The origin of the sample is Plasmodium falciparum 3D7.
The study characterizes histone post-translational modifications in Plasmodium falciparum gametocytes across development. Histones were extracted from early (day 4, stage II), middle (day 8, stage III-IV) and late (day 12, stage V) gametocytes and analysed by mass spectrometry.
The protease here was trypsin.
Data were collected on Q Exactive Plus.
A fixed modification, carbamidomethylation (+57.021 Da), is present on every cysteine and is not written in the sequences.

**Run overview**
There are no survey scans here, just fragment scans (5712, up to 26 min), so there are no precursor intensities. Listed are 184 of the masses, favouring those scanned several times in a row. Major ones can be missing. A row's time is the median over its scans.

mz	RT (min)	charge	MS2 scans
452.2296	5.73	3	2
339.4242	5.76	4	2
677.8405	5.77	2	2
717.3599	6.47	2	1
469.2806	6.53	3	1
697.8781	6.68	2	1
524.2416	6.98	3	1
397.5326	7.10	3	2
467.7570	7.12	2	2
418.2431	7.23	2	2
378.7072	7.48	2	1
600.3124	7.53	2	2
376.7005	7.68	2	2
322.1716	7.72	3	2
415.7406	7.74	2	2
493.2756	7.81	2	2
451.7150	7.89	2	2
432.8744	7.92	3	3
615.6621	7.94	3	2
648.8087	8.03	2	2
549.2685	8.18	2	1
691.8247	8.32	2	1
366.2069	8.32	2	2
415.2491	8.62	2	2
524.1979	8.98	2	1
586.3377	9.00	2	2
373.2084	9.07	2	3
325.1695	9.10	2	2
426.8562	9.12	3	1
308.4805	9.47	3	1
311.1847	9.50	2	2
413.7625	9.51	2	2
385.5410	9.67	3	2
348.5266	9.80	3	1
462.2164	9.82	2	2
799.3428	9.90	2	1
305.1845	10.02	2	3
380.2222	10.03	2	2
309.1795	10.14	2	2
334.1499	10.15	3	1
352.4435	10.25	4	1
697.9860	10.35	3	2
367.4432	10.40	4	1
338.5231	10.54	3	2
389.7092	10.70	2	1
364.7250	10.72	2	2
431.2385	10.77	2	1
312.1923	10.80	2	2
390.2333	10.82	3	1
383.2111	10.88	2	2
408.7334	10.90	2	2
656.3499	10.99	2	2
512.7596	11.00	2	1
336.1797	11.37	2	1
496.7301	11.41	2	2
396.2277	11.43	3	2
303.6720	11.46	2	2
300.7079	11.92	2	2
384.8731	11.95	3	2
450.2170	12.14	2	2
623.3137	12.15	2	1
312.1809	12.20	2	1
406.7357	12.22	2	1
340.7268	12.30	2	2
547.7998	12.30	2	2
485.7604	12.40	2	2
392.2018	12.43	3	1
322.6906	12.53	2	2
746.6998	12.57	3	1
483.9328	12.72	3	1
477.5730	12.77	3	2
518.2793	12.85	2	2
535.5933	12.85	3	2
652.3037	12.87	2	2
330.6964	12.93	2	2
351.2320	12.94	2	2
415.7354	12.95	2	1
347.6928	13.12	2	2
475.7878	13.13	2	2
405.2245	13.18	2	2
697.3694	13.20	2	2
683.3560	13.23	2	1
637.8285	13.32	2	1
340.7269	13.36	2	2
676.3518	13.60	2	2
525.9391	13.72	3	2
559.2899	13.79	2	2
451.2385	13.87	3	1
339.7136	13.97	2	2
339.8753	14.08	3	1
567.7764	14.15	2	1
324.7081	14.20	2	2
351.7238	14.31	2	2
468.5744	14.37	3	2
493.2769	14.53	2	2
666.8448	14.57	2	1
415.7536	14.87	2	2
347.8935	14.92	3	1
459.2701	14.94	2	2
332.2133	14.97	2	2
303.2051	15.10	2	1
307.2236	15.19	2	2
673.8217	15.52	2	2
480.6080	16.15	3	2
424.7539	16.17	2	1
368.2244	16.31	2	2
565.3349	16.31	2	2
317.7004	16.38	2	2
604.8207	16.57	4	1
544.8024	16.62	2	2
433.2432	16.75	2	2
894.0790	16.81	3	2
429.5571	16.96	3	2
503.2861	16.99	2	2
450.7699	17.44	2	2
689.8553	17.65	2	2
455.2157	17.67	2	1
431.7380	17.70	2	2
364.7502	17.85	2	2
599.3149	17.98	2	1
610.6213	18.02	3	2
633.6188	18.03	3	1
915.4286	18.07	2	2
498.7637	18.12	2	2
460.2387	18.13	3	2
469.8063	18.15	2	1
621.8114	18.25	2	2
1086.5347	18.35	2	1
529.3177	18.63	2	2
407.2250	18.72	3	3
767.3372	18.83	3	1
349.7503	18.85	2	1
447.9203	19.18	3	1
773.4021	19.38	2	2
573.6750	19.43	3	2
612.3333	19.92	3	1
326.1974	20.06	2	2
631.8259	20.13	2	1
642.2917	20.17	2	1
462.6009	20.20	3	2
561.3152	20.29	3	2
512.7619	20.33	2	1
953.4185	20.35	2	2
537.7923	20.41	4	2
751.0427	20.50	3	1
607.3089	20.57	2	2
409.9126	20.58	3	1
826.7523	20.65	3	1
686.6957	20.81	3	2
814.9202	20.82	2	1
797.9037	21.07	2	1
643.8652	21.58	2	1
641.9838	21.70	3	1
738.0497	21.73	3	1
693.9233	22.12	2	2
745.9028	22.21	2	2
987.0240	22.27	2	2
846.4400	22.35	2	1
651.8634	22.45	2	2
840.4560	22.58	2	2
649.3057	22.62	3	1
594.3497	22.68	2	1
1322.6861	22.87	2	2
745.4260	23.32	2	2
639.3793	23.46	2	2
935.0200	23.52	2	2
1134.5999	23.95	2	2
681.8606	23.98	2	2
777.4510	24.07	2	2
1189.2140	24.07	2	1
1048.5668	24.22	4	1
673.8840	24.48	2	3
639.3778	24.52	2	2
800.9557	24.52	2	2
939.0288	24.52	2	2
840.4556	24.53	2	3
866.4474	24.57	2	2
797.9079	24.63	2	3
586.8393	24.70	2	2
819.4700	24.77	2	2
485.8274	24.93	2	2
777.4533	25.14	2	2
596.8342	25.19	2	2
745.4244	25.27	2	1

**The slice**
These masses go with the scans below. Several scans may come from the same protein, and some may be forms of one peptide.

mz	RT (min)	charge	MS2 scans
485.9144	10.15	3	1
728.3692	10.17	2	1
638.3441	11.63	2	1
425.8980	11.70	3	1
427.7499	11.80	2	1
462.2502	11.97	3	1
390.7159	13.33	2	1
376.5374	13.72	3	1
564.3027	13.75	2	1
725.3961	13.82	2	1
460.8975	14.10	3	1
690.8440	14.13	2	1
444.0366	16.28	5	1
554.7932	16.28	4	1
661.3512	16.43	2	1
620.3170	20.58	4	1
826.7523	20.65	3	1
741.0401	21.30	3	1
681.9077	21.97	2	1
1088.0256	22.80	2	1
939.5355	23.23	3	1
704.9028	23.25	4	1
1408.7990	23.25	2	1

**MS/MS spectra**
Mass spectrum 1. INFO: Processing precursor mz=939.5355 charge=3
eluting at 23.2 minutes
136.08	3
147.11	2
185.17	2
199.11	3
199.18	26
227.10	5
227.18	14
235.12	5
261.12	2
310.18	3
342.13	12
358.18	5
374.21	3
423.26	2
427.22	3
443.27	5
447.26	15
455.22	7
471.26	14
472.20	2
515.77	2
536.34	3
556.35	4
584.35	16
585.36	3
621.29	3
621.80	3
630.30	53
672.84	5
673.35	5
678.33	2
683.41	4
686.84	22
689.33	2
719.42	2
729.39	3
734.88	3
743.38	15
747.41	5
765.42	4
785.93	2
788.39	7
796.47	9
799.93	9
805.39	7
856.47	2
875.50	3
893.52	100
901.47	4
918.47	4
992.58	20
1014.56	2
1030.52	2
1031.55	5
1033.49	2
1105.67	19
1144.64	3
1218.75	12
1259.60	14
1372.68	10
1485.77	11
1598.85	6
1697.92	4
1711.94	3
ID: LLPEDIPHVLENDIIIVPPYLIYK - 0.99
From: Osmiophilic body protein G377 (PF3D7_1250100, Q8I4T3)
Peak labels: 147.11 -> y1 | 310.18 -> y2 | 423.26 -> y3 | 536.34 -> y4 | 796.47 -> y6 | 893.52 -> y7 | 447.26 -> y7^2 | 992.58 -> y8 | 1105.67 -> y9 | 1218.75 -> y10 | 227.18 -> b2 | 1014.56 -> b9 | 1485.77 -> b13 | 743.38 -> b13^2 | 1598.85 -> b14 | 799.93 -> b14^2 | 1711.94 -> b15 | 856.47 -> b15^2 | 734.88 -> b13-17^2 | 199.18 -> a2 | 199.11 -> int(PE-28) | 227.10 -> int(PE) | 235.12 -> int(PH) | 261.12 -> int(PY) | 342.13 -> int(PED) | 358.18 -> int(PPY) | 374.21 -> int(PYL) | 455.22 -> int(LPED) | 471.26 -> int(PPYL) | 472.20 -> int(LEND) | 584.35 -> int(PPYLI) | 689.33 -> int(PEDIPH) | 747.41 -> int(PPYLIY) | 136.08 -> imm(Y)

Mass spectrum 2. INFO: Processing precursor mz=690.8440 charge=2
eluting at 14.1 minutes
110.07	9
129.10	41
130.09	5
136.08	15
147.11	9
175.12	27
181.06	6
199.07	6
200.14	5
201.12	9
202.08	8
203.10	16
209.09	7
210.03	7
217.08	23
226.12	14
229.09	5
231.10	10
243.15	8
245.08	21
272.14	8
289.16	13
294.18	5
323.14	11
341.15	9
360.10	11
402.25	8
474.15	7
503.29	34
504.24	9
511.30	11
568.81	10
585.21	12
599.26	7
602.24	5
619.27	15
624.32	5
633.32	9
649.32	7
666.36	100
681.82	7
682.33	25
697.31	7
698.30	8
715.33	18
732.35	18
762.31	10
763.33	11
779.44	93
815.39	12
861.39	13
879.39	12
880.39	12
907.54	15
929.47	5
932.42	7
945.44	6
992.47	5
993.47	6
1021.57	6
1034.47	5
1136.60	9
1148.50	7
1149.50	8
ID: DEDNKLYTINR - 0.99
From: Osmiophilic body protein G377 (PF3D7_1250100, Q8I4T3)
Peak labels: 175.12 -> y1 | 289.16 -> y2 | 402.25 -> y3 | 503.29 -> y4 | 666.36 -> y5 | 779.44 -> y6 | 907.54 -> y7 | 511.30 -> y8^2 | 1136.60 -> y9 | 568.81 -> y9^2 | 633.32 -> y10^2 | 245.08 -> b2 | 360.10 -> b3 | 474.15 -> b4 | 602.24 -> b5 | 715.33 -> b6 | 272.14 -> y2-17 | 624.32 -> y10-18^2 | 585.21 -> b5-17 | 698.30 -> b6-17 | 217.08 -> a2 | 682.33 -> prec-17^2 | 243.15 -> int(NK) | 136.08 -> imm(Y)

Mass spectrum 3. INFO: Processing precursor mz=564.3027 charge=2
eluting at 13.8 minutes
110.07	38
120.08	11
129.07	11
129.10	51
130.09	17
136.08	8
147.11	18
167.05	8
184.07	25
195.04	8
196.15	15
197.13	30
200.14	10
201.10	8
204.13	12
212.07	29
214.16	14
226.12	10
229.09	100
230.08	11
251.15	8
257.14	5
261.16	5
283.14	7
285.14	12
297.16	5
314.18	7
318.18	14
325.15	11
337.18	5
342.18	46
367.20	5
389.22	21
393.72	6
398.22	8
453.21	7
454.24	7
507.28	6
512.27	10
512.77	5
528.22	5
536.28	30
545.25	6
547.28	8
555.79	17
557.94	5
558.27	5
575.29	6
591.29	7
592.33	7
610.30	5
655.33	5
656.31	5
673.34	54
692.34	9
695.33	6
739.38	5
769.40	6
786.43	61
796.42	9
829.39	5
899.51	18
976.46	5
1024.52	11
ID: NNILHFAGNK - 0.99
From: Osmiophilic body protein G377 (PF3D7_1250100, Q8I4T3)
Peak labels: 147.11 -> y1 | 261.16 -> y2 | 318.18 -> y3 | 389.22 -> y4 | 536.28 -> y5 | 673.34 -> y6 | 337.18 -> y6^2 | 786.43 -> y7 | 393.72 -> y7^2 | 899.51 -> y8 | 507.28 -> y9^2 | 229.09 -> b2 | 342.18 -> b3 | 592.33 -> b5 | 739.38 -> b6 | 129.10 -> y1-18 | 130.09 -> y1-17 | 656.31 -> y6-17 | 769.40 -> y7-17 | 212.07 -> b2-17 | 325.15 -> b3-17 | 575.29 -> b5-17 | 201.10 -> a2 | 314.18 -> a3 | 555.79 -> prec-17^2 | 129.07 -> int(AG) | 251.15 -> int(LH) | 257.14 -> int(HF-28) | 285.14 -> int(HF) | 398.22 -> int(LHF) | 110.07 -> imm(H) | 120.08 -> imm(F)

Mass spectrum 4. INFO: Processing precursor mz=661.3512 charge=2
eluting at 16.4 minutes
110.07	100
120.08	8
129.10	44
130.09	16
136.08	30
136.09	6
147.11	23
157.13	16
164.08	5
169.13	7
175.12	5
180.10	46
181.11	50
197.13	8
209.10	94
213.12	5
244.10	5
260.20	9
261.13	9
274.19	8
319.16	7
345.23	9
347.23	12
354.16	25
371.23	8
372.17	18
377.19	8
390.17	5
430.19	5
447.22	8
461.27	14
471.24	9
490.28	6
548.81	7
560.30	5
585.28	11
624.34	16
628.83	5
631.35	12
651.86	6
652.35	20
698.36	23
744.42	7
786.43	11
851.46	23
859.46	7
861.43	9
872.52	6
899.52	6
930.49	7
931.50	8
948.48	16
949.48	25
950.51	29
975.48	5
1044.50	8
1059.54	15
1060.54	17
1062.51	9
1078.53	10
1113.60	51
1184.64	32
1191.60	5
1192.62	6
ID: HAYVNIYNSLK - 0.99
From: Osmiophilic body protein G377 (PF3D7_1250100, Q8I4T3)
Peak labels: 147.11 -> y1 | 260.20 -> y2 | 347.23 -> y3 | 461.27 -> y4 | 624.34 -> y5 | 851.46 -> y7 | 1113.60 -> y9 | 1184.64 -> y10 | 209.10 -> b2 | 372.17 -> b3 | 471.24 -> b4 | 585.28 -> b5 | 698.36 -> b6 | 861.43 -> b7 | 1062.51 -> b9 | 129.10 -> y1-18 | 130.09 -> y1-17 | 354.16 -> b3-18 | 1044.50 -> b9-18 | 181.11 -> a2 | 652.35 -> prec-18^2 | 377.19 -> int(YVN) | 110.07 -> imm(H) | 136.08 -> imm(Y)

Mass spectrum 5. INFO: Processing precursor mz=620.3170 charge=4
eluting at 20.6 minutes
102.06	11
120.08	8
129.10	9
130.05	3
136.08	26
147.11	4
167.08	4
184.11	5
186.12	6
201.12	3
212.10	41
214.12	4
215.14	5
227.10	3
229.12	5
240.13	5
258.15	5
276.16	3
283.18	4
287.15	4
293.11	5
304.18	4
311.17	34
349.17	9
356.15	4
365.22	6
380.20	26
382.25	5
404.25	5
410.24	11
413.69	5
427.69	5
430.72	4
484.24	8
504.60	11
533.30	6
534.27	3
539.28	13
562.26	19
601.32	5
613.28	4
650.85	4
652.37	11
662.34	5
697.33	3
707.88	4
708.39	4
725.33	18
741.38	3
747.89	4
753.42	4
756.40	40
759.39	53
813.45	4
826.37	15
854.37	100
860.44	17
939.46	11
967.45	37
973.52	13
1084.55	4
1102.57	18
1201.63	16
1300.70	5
ID: FREEYELPNVVELTPEEKEK - 0.99
From: Osmiophilic body protein G377 (PF3D7_1250100, Q8I4T3)
Peak labels: 147.11 -> y1 | 276.16 -> y2 | 404.25 -> y3 | 533.30 -> y4 | 662.34 -> y5 | 759.39 -> y6 | 380.20 -> y6^2 | 860.44 -> y7 | 430.72 -> y7^2 | 973.52 -> y8 | 1102.57 -> y9 | 1201.63 -> y10 | 601.32 -> y10^2 | 1300.70 -> y11 | 650.85 -> y11^2 | 707.88 -> y12^2 | 756.40 -> y13^2 | 504.60 -> y13^3 | 304.18 -> b2 | 562.26 -> b4 | 725.33 -> b5 | 854.37 -> b6 | 427.69 -> b6^2 | 967.45 -> b7 | 129.10 -> y1-18 | 258.15 -> y2-18 | 741.38 -> y6-18 | 1084.55 -> y9-18 | 747.89 -> y13-17^2 | 287.15 -> b2-17 | 534.27 -> a4 | 697.33 -> a5 | 826.37 -> a6 | 939.46 -> a7 | 184.11 -> int(PN-28) | 186.12 -> int(NV-28) | 201.12 -> int(VE-28) | 212.10 -> int(PN) | 214.12 -> int(NV) | 215.14 -> int(LT) | 227.10 -> int(PE) | 229.12 -> int(VE) | 293.11 -> int(EY) | 311.17 -> int(PNV) | 356.15 -> int(PEE) | 410.24 -> int(PNVV) | 484.24 -> int(PEEK) | 539.28 -> int(PNVVE) | 613.28 -> int(PEEKE) | 652.37 -> int(PNVVEL) | 102.06 -> imm(E) | 120.08 -> imm(F) | 136.08 -> imm(Y)

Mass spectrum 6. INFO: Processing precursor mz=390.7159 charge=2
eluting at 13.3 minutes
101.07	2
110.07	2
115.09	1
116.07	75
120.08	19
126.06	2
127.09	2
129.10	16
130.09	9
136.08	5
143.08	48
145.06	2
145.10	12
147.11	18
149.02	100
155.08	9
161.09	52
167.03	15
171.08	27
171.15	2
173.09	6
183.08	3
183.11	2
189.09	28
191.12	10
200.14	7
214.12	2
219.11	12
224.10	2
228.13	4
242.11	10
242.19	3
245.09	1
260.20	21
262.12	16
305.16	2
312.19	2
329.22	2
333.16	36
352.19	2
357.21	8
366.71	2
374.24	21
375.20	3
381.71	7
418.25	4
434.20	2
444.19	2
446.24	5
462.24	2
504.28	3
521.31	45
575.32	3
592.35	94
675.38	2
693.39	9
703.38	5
ID: STAFNLK - 0.99
From: Osmiophilic body protein G377 (PF3D7_1250100, Q8I4T3)
Peak labels: 147.11 -> y1 | 260.20 -> y2 | 374.24 -> y3 | 521.31 -> y4 | 592.35 -> y5 | 693.39 -> y6 | 189.09 -> b2 | 129.10 -> y1-18 | 130.09 -> y1-17 | 242.19 -> y2-18 | 357.21 -> y3-17 | 504.28 -> y4-17 | 575.32 -> y5-17 | 675.38 -> y6-18 | 171.08 -> b2-18 | 242.11 -> b3-18 | 161.09 -> a2 | 381.71 -> prec-18^2 | 145.10 -> int(TA-28) | 155.08 -> int(TA-18) | 173.09 -> int(TA) | 191.12 -> int(AF-28) | 200.14 -> int(NL-28) | 219.11 -> int(AF) | 228.13 -> int(NL) | 262.12 -> int(FN) | 333.16 -> int(AFN) | 375.20 -> int(FNL) | 434.20 -> int(TAFN) | 446.24 -> int(AFNL) | 120.08 -> imm(F)

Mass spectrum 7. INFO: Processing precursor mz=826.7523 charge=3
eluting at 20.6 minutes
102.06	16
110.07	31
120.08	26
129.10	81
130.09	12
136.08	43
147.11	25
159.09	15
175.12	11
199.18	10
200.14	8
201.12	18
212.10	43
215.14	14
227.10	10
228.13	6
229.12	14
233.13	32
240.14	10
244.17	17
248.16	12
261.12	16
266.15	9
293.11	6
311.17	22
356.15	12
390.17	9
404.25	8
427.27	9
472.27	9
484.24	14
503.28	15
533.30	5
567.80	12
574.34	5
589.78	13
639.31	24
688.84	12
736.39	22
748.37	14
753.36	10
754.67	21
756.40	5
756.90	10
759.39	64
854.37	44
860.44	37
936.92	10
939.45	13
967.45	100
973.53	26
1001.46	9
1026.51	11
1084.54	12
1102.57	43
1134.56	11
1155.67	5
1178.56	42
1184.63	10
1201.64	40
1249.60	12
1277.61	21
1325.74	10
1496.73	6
Same neutral mass as scan 5, at another charge and at about the same time. Recurring here: scan 5's y3, y4, y6, y7, y8, y9, y10 and y13^2.
ID: FREEYELPNVVELTPEEKEK - 0.99
From: Osmiophilic body protein G377 (PF3D7_1250100, Q8I4T3)
Peak labels: 147.11 -> y1 | 404.25 -> y3 | 533.30 -> y4 | 759.39 -> y6 | 860.44 -> y7 | 973.53 -> y8 | 1102.57 -> y9 | 1201.64 -> y10 | 756.40 -> y13^2 | 854.37 -> b6 | 967.45 -> b7 | 484.24 -> b7^2 | 1178.56 -> b9 | 589.78 -> b9^2 | 1277.61 -> b10 | 639.31 -> b10^2 | 688.84 -> b11^2 | 753.36 -> b12^2 | 129.10 -> y1-18 | 130.09 -> y1-17 | 1084.54 -> y9-18 | 201.12 -> int(VE-28) | 212.10 -> int(PN) | 215.14 -> int(LT) | 227.10 -> int(PE) | 229.12 -> int(VE) | 293.11 -> int(EY) | 311.17 -> int(PNV) | 356.15 -> int(PEE) | 102.06 -> imm(E) | 120.08 -> imm(F) | 136.08 -> imm(Y)

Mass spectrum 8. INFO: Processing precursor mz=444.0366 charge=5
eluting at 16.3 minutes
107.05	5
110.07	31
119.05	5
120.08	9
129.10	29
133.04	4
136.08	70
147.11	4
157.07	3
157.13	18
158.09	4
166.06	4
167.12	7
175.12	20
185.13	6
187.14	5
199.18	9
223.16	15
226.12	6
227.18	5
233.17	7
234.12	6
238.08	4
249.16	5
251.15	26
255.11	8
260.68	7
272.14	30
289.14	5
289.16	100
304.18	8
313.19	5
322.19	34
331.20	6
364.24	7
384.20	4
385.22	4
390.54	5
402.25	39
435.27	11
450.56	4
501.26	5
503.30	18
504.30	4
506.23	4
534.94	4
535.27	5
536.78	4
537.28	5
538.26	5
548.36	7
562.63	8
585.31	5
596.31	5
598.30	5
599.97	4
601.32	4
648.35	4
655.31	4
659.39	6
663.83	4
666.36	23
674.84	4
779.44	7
Against scan 2, this peptide measures about 835.47 Da heavier. Recurring here: scan 2's y1, y2, y3, y4, y5 and y6.
ID: ALHILCKDEDNKLYTINR - 0.99
From: Osmiophilic body protein G377 (PF3D7_1250100, Q8I4T3)
Peak labels: 175.12 -> y1 | 289.16 -> y2 | 402.25 -> y3 | 503.30 -> y4 | 666.36 -> y5 | 779.44 -> y6 | 185.13 -> b2 | 322.19 -> b3 | 435.27 -> b4 | 548.36 -> b5 | 598.30 -> b10^2 | 655.31 -> b11^2 | 158.09 -> y1-17 | 272.14 -> y2-17 | 385.22 -> y3-17 | 648.35 -> y5-18 | 167.12 -> b2-18 | 304.18 -> b3-18 | 157.13 -> a2 | 199.18 -> int(IL-28) | 223.16 -> int(LH-28) | 227.18 -> int(IL) | 251.15 -> int(LH) | 289.14 -> int(CK) | 364.24 -> int(LHI) | 110.07 -> imm(H) | 133.04 -> imm(C(cam)) | 136.08 -> imm(Y)

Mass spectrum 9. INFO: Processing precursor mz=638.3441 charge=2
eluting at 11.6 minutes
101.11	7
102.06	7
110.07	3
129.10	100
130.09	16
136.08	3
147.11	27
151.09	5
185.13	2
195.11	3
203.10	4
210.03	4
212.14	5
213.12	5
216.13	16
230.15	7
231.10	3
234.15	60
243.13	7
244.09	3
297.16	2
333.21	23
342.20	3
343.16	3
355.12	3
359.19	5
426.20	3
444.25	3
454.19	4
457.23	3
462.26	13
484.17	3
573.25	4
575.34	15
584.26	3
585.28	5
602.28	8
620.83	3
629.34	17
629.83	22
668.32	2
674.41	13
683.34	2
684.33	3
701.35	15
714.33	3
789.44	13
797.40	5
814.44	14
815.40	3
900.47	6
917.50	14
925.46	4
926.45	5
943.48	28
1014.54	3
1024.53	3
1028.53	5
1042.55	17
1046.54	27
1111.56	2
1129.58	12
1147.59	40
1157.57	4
ID: KTEQDVLEVSK - 0.99
From: Osmiophilic body protein G377 (PF3D7_1250100, Q8I4T3)
Peak labels: 147.11 -> y1 | 234.15 -> y2 | 333.21 -> y3 | 462.26 -> y4 | 575.34 -> y5 | 674.41 -> y6 | 789.44 -> y7 | 917.50 -> y8 | 1046.54 -> y9 | 1147.59 -> y10 | 230.15 -> b2 | 359.19 -> b3 | 602.28 -> b5 | 701.35 -> b6 | 814.44 -> b7 | 943.48 -> b8 | 1042.55 -> b9 | 1129.58 -> b10 | 129.10 -> y1-18 | 130.09 -> y1-17 | 216.13 -> y2-18 | 444.25 -> y4-18 | 900.47 -> y8-17 | 1028.53 -> y9-18 | 212.14 -> b2-18 | 213.12 -> b2-17 | 584.26 -> b5-18 | 683.34 -> b6-18 | 684.33 -> b6-17 | 797.40 -> b7-17 | 925.46 -> b8-18 | 926.45 -> b8-17 | 1024.53 -> b9-18 | 1111.56 -> b10-18 | 101.11 -> a1 | 629.34 -> prec-18^2 | 629.83 -> prec-17^2 | 203.10 -> int(TE-28) | 231.10 -> int(TE) | 243.13 -> int(LE) | 244.09 -> int(QD) | 342.20 -> int(VLE) | 343.16 -> int(QDV) | 457.23 -> int(DVLE) | 102.06 -> imm(E)

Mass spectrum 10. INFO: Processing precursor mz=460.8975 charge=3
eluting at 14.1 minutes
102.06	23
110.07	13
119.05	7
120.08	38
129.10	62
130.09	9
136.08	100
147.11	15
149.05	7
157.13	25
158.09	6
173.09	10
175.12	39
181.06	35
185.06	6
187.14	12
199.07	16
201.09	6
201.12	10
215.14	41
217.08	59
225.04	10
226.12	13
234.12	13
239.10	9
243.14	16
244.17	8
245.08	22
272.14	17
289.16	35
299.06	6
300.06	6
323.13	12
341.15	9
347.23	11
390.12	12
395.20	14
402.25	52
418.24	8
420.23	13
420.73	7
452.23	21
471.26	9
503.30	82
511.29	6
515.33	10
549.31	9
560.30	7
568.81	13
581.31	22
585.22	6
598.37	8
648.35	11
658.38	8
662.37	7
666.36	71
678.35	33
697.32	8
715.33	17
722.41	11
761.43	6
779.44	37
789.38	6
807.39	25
Same neutral mass as scan 2, in a different charge state and at about the same time. Recurring here: scan 2's y1, y2, y3, y4, y5, y6, y8^2 and y9^2.
ID: DEDNKLYTINR - 0.99
From: Osmiophilic body protein G377 (PF3D7_1250100, Q8I4T3)
Peak labels: 175.12 -> y1 | 289.16 -> y2 | 402.25 -> y3 | 503.30 -> y4 | 666.36 -> y5 | 779.44 -> y6 | 511.29 -> y8^2 | 568.81 -> y9^2 | 245.08 -> b2 | 715.33 -> b6 | 158.09 -> y1-17 | 272.14 -> y2-17 | 648.35 -> y5-18 | 761.43 -> y6-18 | 585.22 -> b5-17 | 697.32 -> b6-18 | 217.08 -> a2 | 187.14 -> int(TI-28) | 215.14 -> int(TI) | 471.26 -> int(DNKL) | 102.06 -> imm(E) | 136.08 -> imm(Y)

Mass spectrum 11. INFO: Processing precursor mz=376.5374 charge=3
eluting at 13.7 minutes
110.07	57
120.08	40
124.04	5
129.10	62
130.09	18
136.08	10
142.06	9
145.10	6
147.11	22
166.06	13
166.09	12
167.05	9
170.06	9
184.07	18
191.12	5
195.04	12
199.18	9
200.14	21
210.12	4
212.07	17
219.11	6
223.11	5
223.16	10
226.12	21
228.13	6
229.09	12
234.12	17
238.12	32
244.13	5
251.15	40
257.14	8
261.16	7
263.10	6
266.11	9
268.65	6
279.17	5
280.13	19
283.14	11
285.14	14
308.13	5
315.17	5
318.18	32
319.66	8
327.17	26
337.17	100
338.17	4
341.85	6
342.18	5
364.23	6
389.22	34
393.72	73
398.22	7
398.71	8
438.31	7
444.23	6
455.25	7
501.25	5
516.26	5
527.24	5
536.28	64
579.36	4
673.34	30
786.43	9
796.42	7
Same neutral mass as scan 3, in a different charge state and at about the same time. Shared peaks include scan 3's y2, y3, y4, y5, y6, y6^2, y7 and y7^2.
ID: NNILHFAGNK - 0.99
From: Osmiophilic body protein G377 (PF3D7_1250100, Q8I4T3)
Peak labels: 147.11 -> y1 | 261.16 -> y2 | 318.18 -> y3 | 389.22 -> y4 | 536.28 -> y5 | 268.65 -> y5^2 | 673.34 -> y6 | 337.17 -> y6^2 | 786.43 -> y7 | 393.72 -> y7^2 | 229.09 -> b2 | 342.18 -> b3 | 129.10 -> y1-18 | 130.09 -> y1-17 | 244.13 -> y2-17 | 212.07 -> b2-17 | 191.12 -> int(FA-28) | 200.14 -> int(NI-28) | 219.11 -> int(FA) | 223.16 -> int(LH-28) | 228.13 -> int(NI) | 251.15 -> int(LH) | 257.14 -> int(HF-28) | 285.14 -> int(HF) | 364.23 -> int(ILH) | 398.22 -> int(LHF) | 110.07 -> imm(H) | 120.08 -> imm(F)

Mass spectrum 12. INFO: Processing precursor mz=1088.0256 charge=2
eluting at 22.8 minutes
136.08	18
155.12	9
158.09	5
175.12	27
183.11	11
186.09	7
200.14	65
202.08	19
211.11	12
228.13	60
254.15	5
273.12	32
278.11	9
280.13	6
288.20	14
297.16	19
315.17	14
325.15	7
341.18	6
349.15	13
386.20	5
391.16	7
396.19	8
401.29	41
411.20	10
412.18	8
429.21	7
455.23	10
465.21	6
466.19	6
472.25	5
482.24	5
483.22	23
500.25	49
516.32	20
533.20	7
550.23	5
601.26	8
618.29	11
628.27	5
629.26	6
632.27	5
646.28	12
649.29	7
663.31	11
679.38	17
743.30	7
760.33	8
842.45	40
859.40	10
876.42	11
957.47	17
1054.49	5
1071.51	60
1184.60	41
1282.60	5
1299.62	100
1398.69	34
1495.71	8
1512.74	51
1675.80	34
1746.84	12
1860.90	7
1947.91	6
ID: NLSNAYNVDINDYYDLLR - 0.99
From: Osmiophilic body protein G377 (PF3D7_1250100, Q8I4T3)
Peak labels: 175.12 -> y1 | 288.20 -> y2 | 401.29 -> y3 | 516.32 -> y4 | 679.38 -> y5 | 842.45 -> y6 | 957.47 -> y7 | 1071.51 -> y8 | 1184.60 -> y9 | 1299.62 -> y10 | 1398.69 -> y11 | 1512.74 -> y12 | 1675.80 -> y13 | 1746.84 -> y14 | 1860.90 -> y15 | 1947.91 -> y16 | 228.13 -> b2 | 315.17 -> b3 | 429.21 -> b4 | 500.25 -> b5 | 663.31 -> b6 | 876.42 -> b8 | 158.09 -> y1-17 | 1054.49 -> y8-17 | 1282.60 -> y10-17 | 1495.71 -> y12-17 | 211.11 -> b2-17 | 297.16 -> b3-18 | 411.20 -> b4-18 | 412.18 -> b4-17 | 482.24 -> b5-18 | 483.22 -> b5-17 | 646.28 -> b6-17 | 760.33 -> b7-17 | 859.40 -> b8-17 | 200.14 -> a2 | 472.25 -> a5 | 186.09 -> int(NA) | 202.08 -> int(SN) | 273.12 -> int(SNA) | 278.11 -> int(YN) | 349.15 -> int(NAY) | 386.20 -> int(LSNA) | 136.08 -> imm(Y)

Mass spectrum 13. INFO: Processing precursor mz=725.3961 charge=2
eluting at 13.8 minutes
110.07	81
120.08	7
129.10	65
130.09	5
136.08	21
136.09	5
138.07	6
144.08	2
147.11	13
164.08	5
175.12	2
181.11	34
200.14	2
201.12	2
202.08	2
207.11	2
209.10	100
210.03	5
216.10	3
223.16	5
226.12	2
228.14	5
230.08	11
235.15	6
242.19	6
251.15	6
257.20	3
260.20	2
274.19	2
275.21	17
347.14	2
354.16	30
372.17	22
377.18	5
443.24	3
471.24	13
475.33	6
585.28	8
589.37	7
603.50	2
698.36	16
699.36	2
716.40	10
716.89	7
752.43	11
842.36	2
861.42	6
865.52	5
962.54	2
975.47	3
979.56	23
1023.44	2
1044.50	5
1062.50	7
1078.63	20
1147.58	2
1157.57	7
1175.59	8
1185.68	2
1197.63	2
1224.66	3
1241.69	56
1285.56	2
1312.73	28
Compared with scan 4, this peptide measures about 128.09 Da heavier. The peaks in common include that scan's b2, b3, b4, b5, b6, b7, b9 and y1. Shifted by that mass: that scan's y3 to 475.33 (y4 here), y4 to 589.37 (y5 here), y5 to 752.43 (y6 here), y7 to 979.56 (y8 here), y9 to 1241.69 (y10 here).
ID: HAYVNIYNSLKK - 0.99
From: Osmiophilic body protein G377 (PF3D7_1250100, Q8I4T3)
Peak labels: 147.11 -> y1 | 275.21 -> y2 | 475.33 -> y4 | 589.37 -> y5 | 752.43 -> y6 | 865.52 -> y7 | 979.56 -> y8 | 1078.63 -> y9 | 1241.69 -> y10 | 1312.73 -> y11 | 209.10 -> b2 | 372.17 -> b3 | 471.24 -> b4 | 585.28 -> b5 | 698.36 -> b6 | 861.42 -> b7 | 975.47 -> b8 | 1062.50 -> b9 | 1175.59 -> b10 | 129.10 -> y1-18 | 130.09 -> y1-17 | 257.20 -> y2-18 | 962.54 -> y8-17 | 1224.66 -> y10-17 | 354.16 -> b3-18 | 1044.50 -> b9-18 | 1157.57 -> b10-18 | 181.11 -> a2 | 443.24 -> a4 | 716.40 -> prec-18^2 | 716.89 -> prec-17^2 | 200.14 -> int(NI-28) | 201.12 -> int(SL) | 202.08 -> int(NS) | 228.14 -> int(NI) | 242.19 -> int(LK) | 377.18 -> int(YVN) | 110.07 -> imm(H) | 136.08 -> imm(Y)

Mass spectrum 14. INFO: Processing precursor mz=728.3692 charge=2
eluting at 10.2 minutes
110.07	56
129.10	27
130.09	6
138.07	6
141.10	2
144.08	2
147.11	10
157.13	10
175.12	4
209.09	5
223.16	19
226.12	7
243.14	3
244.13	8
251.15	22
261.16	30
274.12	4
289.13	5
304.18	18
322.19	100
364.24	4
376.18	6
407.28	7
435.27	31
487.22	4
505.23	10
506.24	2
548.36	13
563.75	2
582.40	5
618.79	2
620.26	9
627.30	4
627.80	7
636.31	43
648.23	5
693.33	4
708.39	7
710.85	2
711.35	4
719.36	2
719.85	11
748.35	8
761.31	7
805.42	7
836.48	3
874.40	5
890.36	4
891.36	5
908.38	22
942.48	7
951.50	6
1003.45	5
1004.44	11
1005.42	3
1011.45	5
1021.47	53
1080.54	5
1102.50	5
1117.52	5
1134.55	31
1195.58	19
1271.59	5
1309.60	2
Compared with scan 8, the neutral mass is about 760.42 Da lighter. The peaks in common include that scan's b3, b4 and b5.
ID: ALHILCKDEDNK - 0.99
From: Osmiophilic body protein G377 (PF3D7_1250100, Q8I4T3)
Peak labels: 147.11 -> y1 | 261.16 -> y2 | 376.18 -> y3 | 505.23 -> y4 | 620.26 -> y5 | 748.35 -> y6 | 908.38 -> y7 | 1021.47 -> y8 | 1134.55 -> y9 | 636.31 -> y10^2 | 322.19 -> b3 | 435.27 -> b4 | 548.36 -> b5 | 708.39 -> b6 | 836.48 -> b7 | 951.50 -> b8 | 1195.58 -> b10 | 129.10 -> y1-18 | 130.09 -> y1-17 | 243.14 -> y2-18 | 244.13 -> y2-17 | 487.22 -> y4-18 | 890.36 -> y7-18 | 891.36 -> y7-17 | 1003.45 -> y8-18 | 1004.44 -> y8-17 | 1117.52 -> y9-17 | 627.30 -> y10-18^2 | 627.80 -> y10-17^2 | 304.18 -> b3-18 | 157.13 -> a2 | 407.28 -> a4 | 719.36 -> prec-18^2 | 719.85 -> prec-17^2 | 223.16 -> int(LH-28) | 251.15 -> int(LH) | 274.12 -> int(LC) | 289.13 -> int(CK) | 364.24 -> int(LHI) | 110.07 -> imm(H)

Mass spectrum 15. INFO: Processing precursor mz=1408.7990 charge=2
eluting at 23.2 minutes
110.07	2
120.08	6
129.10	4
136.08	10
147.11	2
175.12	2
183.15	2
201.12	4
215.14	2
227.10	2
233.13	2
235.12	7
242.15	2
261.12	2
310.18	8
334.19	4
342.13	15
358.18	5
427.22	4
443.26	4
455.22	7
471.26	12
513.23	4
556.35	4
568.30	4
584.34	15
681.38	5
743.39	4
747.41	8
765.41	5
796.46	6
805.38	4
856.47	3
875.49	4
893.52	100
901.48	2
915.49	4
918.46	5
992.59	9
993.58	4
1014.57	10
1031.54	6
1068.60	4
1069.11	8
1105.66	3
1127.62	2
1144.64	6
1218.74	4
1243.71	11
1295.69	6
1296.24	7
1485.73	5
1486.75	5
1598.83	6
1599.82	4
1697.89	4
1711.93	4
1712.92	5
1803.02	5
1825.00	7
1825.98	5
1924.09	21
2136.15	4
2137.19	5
Same neutral mass as scan 1, at another charge and at about the same time. Shared peaks include that scan's b15^2, y1, y2, y6, y7, y8, y9 and y10.
ID: LLPEDIPHVLENDIIIVPPYLIYK - 0.99
From: Osmiophilic body protein G377 (PF3D7_1250100, Q8I4T3)
Peak labels: 147.11 -> y1 | 310.18 -> y2 | 796.46 -> y6 | 893.52 -> y7 | 992.59 -> y8 | 1105.66 -> y9 | 1218.74 -> y10 | 1803.02 -> y15 | 1068.60 -> y18^2 | 1295.69 -> y22^2 | 568.30 -> b5 | 681.38 -> b6 | 915.49 -> b8 | 1014.57 -> b9 | 743.39 -> b13^2 | 1598.83 -> b14 | 1711.93 -> b15 | 856.47 -> b15^2 | 1825.00 -> b16 | 1924.09 -> b17 | 129.10 -> y1-18 | 227.10 -> int(PE) | 233.13 -> int(PY-28) | 235.12 -> int(PH) | 261.12 -> int(PY) | 334.19 -> int(PHV) | 342.13 -> int(PED) | 358.18 -> int(PPY) | 455.22 -> int(LPED) | 471.26 -> int(PPYL) | 584.34 -> int(PPYLI) | 747.41 -> int(PPYLIY) | 110.07 -> imm(H) | 136.08 -> imm(Y) | 1069.11 -> y18^2 13C | 1712.92 -> b15 13C

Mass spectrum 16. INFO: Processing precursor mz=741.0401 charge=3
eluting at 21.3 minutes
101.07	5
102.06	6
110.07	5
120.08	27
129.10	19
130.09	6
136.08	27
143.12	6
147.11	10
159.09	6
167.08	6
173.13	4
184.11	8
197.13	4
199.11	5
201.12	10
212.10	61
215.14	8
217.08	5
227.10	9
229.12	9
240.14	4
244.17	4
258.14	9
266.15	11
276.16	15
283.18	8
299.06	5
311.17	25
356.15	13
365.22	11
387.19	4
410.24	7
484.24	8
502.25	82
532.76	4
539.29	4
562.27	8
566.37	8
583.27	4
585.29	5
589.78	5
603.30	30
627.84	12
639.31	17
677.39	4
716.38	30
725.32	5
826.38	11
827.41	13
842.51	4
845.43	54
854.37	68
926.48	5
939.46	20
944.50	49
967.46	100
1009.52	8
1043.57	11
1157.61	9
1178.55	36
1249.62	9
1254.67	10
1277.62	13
Relative to scan 7, the neutral mass is about 257.14 Da lighter. The peaks in common include scan 7's b6, b7, b9, b9^2, b10, b10^2 and y1. Moved by the same mass: that scan's y4 to 276.16 (y2 here), y6 to 502.25 (y4 here), y7 to 603.30 (y5 here), y8 to 716.38 (y6 here), y9 to 845.43 (y7 here).
ID: FREEYELPNVVELTPEEK - 0.99
From: Osmiophilic body protein G377 (PF3D7_1250100, Q8I4T3)
Peak labels: 147.11 -> y1 | 276.16 -> y2 | 502.25 -> y4 | 603.30 -> y5 | 716.38 -> y6 | 845.43 -> y7 | 944.50 -> y8 | 1043.57 -> y9 | 1157.61 -> y10 | 1254.67 -> y11 | 627.84 -> y11^2 | 562.27 -> b4 | 725.32 -> b5 | 854.37 -> b6 | 967.46 -> b7 | 532.76 -> b8^2 | 1178.55 -> b9 | 589.78 -> b9^2 | 1277.62 -> b10 | 639.31 -> b10^2 | 129.10 -> y1-18 | 130.09 -> y1-17 | 258.14 -> y2-18 | 387.19 -> y3-18 | 484.24 -> y4-18 | 585.29 -> y5-18 | 827.41 -> y7-18 | 926.48 -> y8-18 | 826.38 -> a6 | 939.46 -> a7 | 1249.62 -> a10 | 184.11 -> int(PN-28) | 197.13 -> int(LT-18) | 199.11 -> int(TP) | 212.10 -> int(PN) | 215.14 -> int(LT) | 227.10 -> int(PE) | 311.17 -> int(PNV) | 356.15 -> int(PEE) | 410.24 -> int(PNVV) | 539.29 -> int(PNVVE) | 102.06 -> imm(E) | 120.08 -> imm(F) | 136.08 -> imm(Y)

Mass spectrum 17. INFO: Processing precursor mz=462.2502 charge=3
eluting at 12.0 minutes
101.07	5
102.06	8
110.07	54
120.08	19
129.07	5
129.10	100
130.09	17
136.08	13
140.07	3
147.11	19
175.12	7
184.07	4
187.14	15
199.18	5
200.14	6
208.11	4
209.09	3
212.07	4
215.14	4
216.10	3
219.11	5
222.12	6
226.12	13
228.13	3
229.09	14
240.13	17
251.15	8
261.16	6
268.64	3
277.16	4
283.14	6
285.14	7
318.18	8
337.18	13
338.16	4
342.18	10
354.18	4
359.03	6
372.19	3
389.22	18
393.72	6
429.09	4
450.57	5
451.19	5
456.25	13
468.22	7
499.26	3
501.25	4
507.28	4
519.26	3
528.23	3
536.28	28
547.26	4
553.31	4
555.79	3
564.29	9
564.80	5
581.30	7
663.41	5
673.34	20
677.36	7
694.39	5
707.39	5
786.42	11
Relative to scan 3, this peptide measures about 257.14 Da heavier. Shared peaks include that scan's y3, y4, y5, y6, y6^2, y7, y7^2 and y9^2.
ID: EKNNILHFAGNK - 0.99
From: Osmiophilic body protein G377 (PF3D7_1250100, Q8I4T3)
Peak labels: 147.11 -> y1 | 261.16 -> y2 | 318.18 -> y3 | 389.22 -> y4 | 536.28 -> y5 | 268.64 -> y5^2 | 673.34 -> y6 | 337.18 -> y6^2 | 786.42 -> y7 | 393.72 -> y7^2 | 507.28 -> y9^2 | 372.19 -> b3 | 129.10 -> y1-18 | 130.09 -> y1-17 | 519.26 -> y5-17 | 555.79 -> y10-17^2 | 240.13 -> b2-18 | 354.18 -> b3-18 | 468.22 -> b4-18 | 581.30 -> b5-18 | 694.39 -> b6-18 | 102.06 -> a1 | 456.25 -> prec-18^3 | 101.07 -> int(AG-28) | 129.07 -> int(AG) | 200.14 -> int(NI-28) | 219.11 -> int(FA) | 228.13 -> int(NI) | 229.09 -> int(NN) | 251.15 -> int(LH) | 285.14 -> int(HF) | 342.18 -> int(NNI) | 110.07 -> imm(H) | 120.08 -> imm(F)

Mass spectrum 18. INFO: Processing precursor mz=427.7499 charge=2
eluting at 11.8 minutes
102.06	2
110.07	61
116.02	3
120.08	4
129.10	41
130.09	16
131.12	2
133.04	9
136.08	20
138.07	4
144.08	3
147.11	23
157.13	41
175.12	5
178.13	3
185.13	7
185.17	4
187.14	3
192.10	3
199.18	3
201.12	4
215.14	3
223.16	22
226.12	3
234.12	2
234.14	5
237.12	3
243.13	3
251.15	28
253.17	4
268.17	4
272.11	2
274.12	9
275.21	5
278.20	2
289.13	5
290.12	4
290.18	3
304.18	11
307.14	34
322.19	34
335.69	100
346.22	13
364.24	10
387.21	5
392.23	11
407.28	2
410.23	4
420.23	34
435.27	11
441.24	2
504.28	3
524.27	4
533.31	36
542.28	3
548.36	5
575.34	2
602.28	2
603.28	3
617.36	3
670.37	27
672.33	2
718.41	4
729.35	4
Against scan 14, the neutral mass is about 601.24 Da lighter. Recurring here: that scan's b3, b4, b5 and y1. Shifted by that mass, divided by the ion's charge: scan 14's y7 to 307.14 (y2 here), y8 to 420.23 (y3 here), y9 to 533.31 (y4 here), y10^2 to 335.69 (y5^2 here).
ID: ALHILCK - 0.99
From: Osmiophilic body protein G377 (PF3D7_1250100, Q8I4T3)
Peak labels: 147.11 -> y1 | 307.14 -> y2 | 420.23 -> y3 | 533.31 -> y4 | 670.37 -> y5 | 335.69 -> y5^2 | 392.23 -> y6^2 | 185.13 -> b2 | 322.19 -> b3 | 435.27 -> b4 | 548.36 -> b5 | 129.10 -> y1-18 | 130.09 -> y1-17 | 289.13 -> y2-18 | 290.12 -> y2-17 | 304.18 -> b3-18 | 157.13 -> a2 | 407.28 -> a4 | 223.16 -> int(LH-28) | 251.15 -> int(LH) | 274.12 -> int(LC) | 364.24 -> int(LHI) | 387.21 -> int(ILC) | 524.27 -> int(HILC) | 110.07 -> imm(H) | 133.04 -> imm(C(cam))

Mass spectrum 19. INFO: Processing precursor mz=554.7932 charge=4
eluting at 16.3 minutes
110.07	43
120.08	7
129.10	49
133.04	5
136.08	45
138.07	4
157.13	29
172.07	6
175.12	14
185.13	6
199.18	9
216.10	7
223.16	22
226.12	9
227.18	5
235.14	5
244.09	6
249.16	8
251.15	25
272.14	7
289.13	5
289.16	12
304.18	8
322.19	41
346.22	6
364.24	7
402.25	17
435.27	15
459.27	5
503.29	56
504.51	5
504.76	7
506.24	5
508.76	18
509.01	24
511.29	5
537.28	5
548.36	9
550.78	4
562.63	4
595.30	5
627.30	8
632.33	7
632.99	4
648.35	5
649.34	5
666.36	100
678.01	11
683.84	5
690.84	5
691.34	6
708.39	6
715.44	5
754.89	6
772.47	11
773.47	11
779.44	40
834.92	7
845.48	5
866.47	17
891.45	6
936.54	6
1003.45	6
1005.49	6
Same neutral mass as scan 8, at another charge and at about the same time. The peaks in common include scan 8's b4, b5, y1, y2, y3, y4, y5 and y6.
ID: ALHILCKDEDNKLYTINR - 0.99
From: Osmiophilic body protein G377 (PF3D7_1250100, Q8I4T3)
Peak labels: 175.12 -> y1 | 289.16 -> y2 | 402.25 -> y3 | 503.29 -> y4 | 666.36 -> y5 | 779.44 -> y6 | 511.29 -> y8^2 | 690.84 -> y11^2 | 754.89 -> y12^2 | 891.45 -> y14^2 | 632.33 -> y15^3 | 678.01 -> y16^3 | 508.76 -> y16^4 | 185.13 -> b2 | 322.19 -> b3 | 435.27 -> b4 | 548.36 -> b5 | 708.39 -> b6 | 272.14 -> y2-17 | 648.35 -> y5-18 | 649.34 -> y5-17 | 304.18 -> b3-18 | 157.13 -> a2 | 199.18 -> int(IL-28) | 223.16 -> int(LH-28) | 227.18 -> int(IL) | 251.15 -> int(LH) | 289.13 -> int(CK) | 364.24 -> int(LHI) | 110.07 -> imm(H) | 133.04 -> imm(C(cam)) | 136.08 -> imm(Y) | 509.01 -> y16^4 13C

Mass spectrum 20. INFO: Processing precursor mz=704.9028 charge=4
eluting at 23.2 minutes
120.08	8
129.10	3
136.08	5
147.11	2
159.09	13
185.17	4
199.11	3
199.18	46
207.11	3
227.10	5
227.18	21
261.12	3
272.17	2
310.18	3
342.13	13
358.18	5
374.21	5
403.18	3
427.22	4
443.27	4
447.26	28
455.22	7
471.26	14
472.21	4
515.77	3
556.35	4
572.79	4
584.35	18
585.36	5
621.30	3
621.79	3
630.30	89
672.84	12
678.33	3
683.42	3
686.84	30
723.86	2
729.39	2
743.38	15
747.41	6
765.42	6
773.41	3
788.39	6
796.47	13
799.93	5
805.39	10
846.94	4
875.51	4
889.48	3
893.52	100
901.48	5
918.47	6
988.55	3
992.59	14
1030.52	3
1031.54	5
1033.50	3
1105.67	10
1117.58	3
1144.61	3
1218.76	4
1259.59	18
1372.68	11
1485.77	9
Same neutral mass as scan 15, in a different charge state and at about the same time. The peaks in common include scan 15's b13^2, y1, y2, y6, y7, y8, y9 and y10.
ID: LLPEDIPHVLENDIIIVPPYLIYK - 0.90
From: Osmiophilic body protein G377 (PF3D7_1250100, Q8I4T3)
Peak labels: 147.11 -> y1 | 310.18 -> y2 | 796.47 -> y6 | 893.52 -> y7 | 447.26 -> y7^2 | 992.59 -> y8 | 1105.67 -> y9 | 1218.76 -> y10 | 227.18 -> b2 | 1485.77 -> b13 | 743.38 -> b13^2 | 799.93 -> b14^2 | 129.10 -> y1-18 | 199.18 -> a2 | 199.11 -> int(PE-28) | 227.10 -> int(PE) | 261.12 -> int(PY) | 342.13 -> int(PED) | 358.18 -> int(PPY) | 374.21 -> int(PYL) | 455.22 -> int(LPED) | 471.26 -> int(PPYL) | 584.35 -> int(PPYLI) | 747.41 -> int(PPYLIY) | 136.08 -> imm(Y)

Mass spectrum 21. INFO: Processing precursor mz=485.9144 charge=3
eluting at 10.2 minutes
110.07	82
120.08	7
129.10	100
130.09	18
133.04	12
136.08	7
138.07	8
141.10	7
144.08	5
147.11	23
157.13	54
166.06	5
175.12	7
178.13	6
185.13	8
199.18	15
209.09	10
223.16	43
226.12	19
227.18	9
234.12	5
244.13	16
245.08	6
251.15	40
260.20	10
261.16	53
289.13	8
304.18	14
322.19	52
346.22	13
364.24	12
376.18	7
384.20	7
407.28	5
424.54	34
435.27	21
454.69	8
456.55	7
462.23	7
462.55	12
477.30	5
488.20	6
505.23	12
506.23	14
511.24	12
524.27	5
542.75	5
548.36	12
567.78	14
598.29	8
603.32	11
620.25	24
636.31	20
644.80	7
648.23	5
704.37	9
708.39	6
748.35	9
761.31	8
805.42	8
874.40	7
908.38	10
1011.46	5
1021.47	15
The same neutral mass as scan 14, in a different charge state and at about the same time. Shared peaks include that scan's y2, y3, y4, y5, y6, y7, y8 and y10^2.
ID: ALHILCKDEDNK - 0.99
From: Osmiophilic body protein G377 (PF3D7_1250100, Q8I4T3)
Peak labels: 147.11 -> y1 | 261.16 -> y2 | 376.18 -> y3 | 505.23 -> y4 | 620.25 -> y5 | 748.35 -> y6 | 908.38 -> y7 | 454.69 -> y7^2 | 1021.47 -> y8 | 511.24 -> y8^2 | 567.78 -> y9^2 | 636.31 -> y10^2 | 424.54 -> y10^3 | 462.23 -> y11^3 | 185.13 -> b2 | 322.19 -> b3 | 435.27 -> b4 | 548.36 -> b5 | 708.39 -> b6 | 598.29 -> b10^2 | 129.10 -> y1-18 | 130.09 -> y1-17 | 244.13 -> y2-17 | 488.20 -> y4-17 | 304.18 -> b3-18 | 157.13 -> a2 | 407.28 -> a4 | 199.18 -> int(IL-28) | 223.16 -> int(LH-28) | 227.18 -> int(IL) | 245.08 -> int(DE) | 251.15 -> int(LH) | 289.13 -> int(CK) | 364.24 -> int(LHI) | 524.27 -> int(HILC) | 110.07 -> imm(H) | 133.04 -> imm(C(cam))

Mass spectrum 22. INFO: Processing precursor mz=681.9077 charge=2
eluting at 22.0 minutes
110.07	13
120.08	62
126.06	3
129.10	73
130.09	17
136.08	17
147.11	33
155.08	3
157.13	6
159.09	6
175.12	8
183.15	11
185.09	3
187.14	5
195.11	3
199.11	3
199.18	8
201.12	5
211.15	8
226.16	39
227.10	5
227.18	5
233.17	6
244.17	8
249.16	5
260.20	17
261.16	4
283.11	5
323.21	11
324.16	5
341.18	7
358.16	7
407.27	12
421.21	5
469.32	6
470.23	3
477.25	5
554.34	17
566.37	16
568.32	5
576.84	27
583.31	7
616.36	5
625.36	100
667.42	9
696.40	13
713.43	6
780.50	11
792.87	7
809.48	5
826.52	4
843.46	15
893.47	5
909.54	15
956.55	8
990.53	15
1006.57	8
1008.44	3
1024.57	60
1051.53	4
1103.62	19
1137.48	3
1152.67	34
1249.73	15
ID: IPKDELLFFLK - 0.99
From: Osmiophilic body protein G377 (PF3D7_1250100, Q8I4T3)
Peak labels: 147.11 -> y1 | 260.20 -> y2 | 407.27 -> y3 | 554.34 -> y4 | 667.42 -> y5 | 780.50 -> y6 | 909.54 -> y7 | 1024.57 -> y8 | 1152.67 -> y9 | 576.84 -> y9^2 | 1249.73 -> y10 | 625.36 -> y10^2 | 211.15 -> b2 | 583.31 -> b5 | 696.40 -> b6 | 809.48 -> b7 | 956.55 -> b8 | 1103.62 -> b9 | 129.10 -> y1-18 | 130.09 -> y1-17 | 1006.57 -> y8-18 | 568.32 -> y9-17^2 | 616.36 -> y10-18^2 | 183.15 -> a2 | 199.18 -> int(LL-28) | 226.16 -> int(PK) | 227.18 -> int(LL) | 233.17 -> int(LF-28) | 261.16 -> int(LF) | 341.18 -> int(PKD) | 358.16 -> int(DEL) | 470.23 -> int(PKDE) | 120.08 -> imm(F)

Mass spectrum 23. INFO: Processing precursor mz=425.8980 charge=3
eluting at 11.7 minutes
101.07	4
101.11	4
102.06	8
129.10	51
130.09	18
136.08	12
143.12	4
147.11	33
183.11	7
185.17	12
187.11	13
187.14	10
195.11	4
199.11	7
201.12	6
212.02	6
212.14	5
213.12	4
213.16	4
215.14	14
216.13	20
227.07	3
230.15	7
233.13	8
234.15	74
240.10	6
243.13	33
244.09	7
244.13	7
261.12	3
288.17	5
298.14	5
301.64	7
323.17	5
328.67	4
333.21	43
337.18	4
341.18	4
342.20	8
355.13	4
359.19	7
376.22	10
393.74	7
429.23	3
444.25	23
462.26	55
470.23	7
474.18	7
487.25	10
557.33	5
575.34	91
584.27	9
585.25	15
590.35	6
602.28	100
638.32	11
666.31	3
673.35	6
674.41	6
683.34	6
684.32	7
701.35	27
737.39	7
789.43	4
The same neutral mass as scan 9, at another charge and at about the same time. The peaks in common include scan 9's b6, y1, y2, y3, y4, y5, y6 and y7.
ID: KTEQDVLEVSK - 0.99
From: Osmiophilic body protein G377 (PF3D7_1250100, Q8I4T3)
Peak labels: 147.11 -> y1 | 234.15 -> y2 | 333.21 -> y3 | 462.26 -> y4 | 575.34 -> y5 | 288.17 -> y5^2 | 674.41 -> y6 | 789.43 -> y7 | 230.15 -> b2 | 359.19 -> b3 | 487.25 -> b4 | 244.13 -> b4^2 | 602.28 -> b5 | 301.64 -> b5^2 | 701.35 -> b6 | 129.10 -> y1-18 | 130.09 -> y1-17 | 216.13 -> y2-18 | 444.25 -> y4-18 | 557.33 -> y5-18 | 212.14 -> b2-18 | 213.12 -> b2-17 | 341.18 -> b3-18 | 470.23 -> b4-17 | 584.27 -> b5-18 | 585.25 -> b5-17 | 683.34 -> b6-18 | 684.32 -> b6-17 | 101.11 -> a1 | 673.35 -> a6 | 185.17 -> int(VL-28) | 187.11 -> int(VS) | 213.16 -> int(VL) | 215.14 -> int(LE-28) | 243.13 -> int(LE) | 244.09 -> int(QD) | 342.20 -> int(VLE) | 429.23 -> int(LEVS) | 101.07 -> imm(Q) | 102.06 -> imm(E)

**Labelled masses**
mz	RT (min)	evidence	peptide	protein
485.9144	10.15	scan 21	ALHILCKDEDNK	Osmiophilic body protein G377 (Q8I4T3)
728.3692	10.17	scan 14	ALHILCKDEDNK	Osmiophilic body protein G377 (Q8I4T3)
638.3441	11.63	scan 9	KTEQDVLEVSK	Osmiophilic body protein G377 (Q8I4T3)
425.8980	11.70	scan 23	KTEQDVLEVSK	Osmiophilic body protein G377 (Q8I4T3)
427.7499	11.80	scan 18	ALHILCK	Osmiophilic body protein G377 (Q8I4T3)
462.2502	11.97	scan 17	EKNNILHFAGNK	Osmiophilic body protein G377 (Q8I4T3)
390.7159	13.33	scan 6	STAFNLK	Osmiophilic body protein G377 (Q8I4T3)
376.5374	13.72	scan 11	NNILHFAGNK	Osmiophilic body protein G377 (Q8I4T3)
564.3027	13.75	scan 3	NNILHFAGNK	Osmiophilic body protein G377 (Q8I4T3)
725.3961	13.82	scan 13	HAYVNIYNSLKK	Osmiophilic body protein G377 (Q8I4T3)
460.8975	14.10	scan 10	DEDNKLYTINR	Osmiophilic body protein G377 (Q8I4T3)
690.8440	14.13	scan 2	DEDNKLYTINR	Osmiophilic body protein G377 (Q8I4T3)
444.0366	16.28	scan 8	ALHILCKDEDNKLYTINR	Osmiophilic body protein G377 (Q8I4T3)
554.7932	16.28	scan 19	ALHILCKDEDNKLYTINR	Osmiophilic body protein G377 (Q8I4T3)
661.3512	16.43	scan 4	HAYVNIYNSLK	Osmiophilic body protein G377 (Q8I4T3)
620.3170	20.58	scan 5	FREEYELPNVVELTPEEKEK	Osmiophilic body protein G377 (Q8I4T3)
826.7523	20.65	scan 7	FREEYELPNVVELTPEEKEK	Osmiophilic body protein G377 (Q8I4T3)
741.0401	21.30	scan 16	FREEYELPNVVELTPEEK	Osmiophilic body protein G377 (Q8I4T3)
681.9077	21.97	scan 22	IPKDELLFFLK	Osmiophilic body protein G377 (Q8I4T3)
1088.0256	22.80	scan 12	NLSNAYNVDINDYYDLLR	Osmiophilic body protein G377 (Q8I4T3)
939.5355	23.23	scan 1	LLPEDIPHVLENDIIIVPPYLIYK	Osmiophilic body protein G377 (Q8I4T3)
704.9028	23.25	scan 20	LLPEDIPHVLENDIIIVPPYLIYK	Osmiophilic body protein G377 (Q8I4T3)
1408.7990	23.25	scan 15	LLPEDIPHVLENDIIIVPPYLIYK	Osmiophilic body protein G377 (Q8I4T3)

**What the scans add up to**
- Scans 1, 2, 3, 4, 5, 6, 7, 8, 9, 10, 11, 12, 13, 14, 15, 16, 17, 18, 19, 20, 21, 22 and 23: 15 peptides of Osmiophilic body protein G377 (PF3D7_1250100, Q8I4T3). These scans cover residues 37-60, 166-213 and 244-302 of its 3119 residues.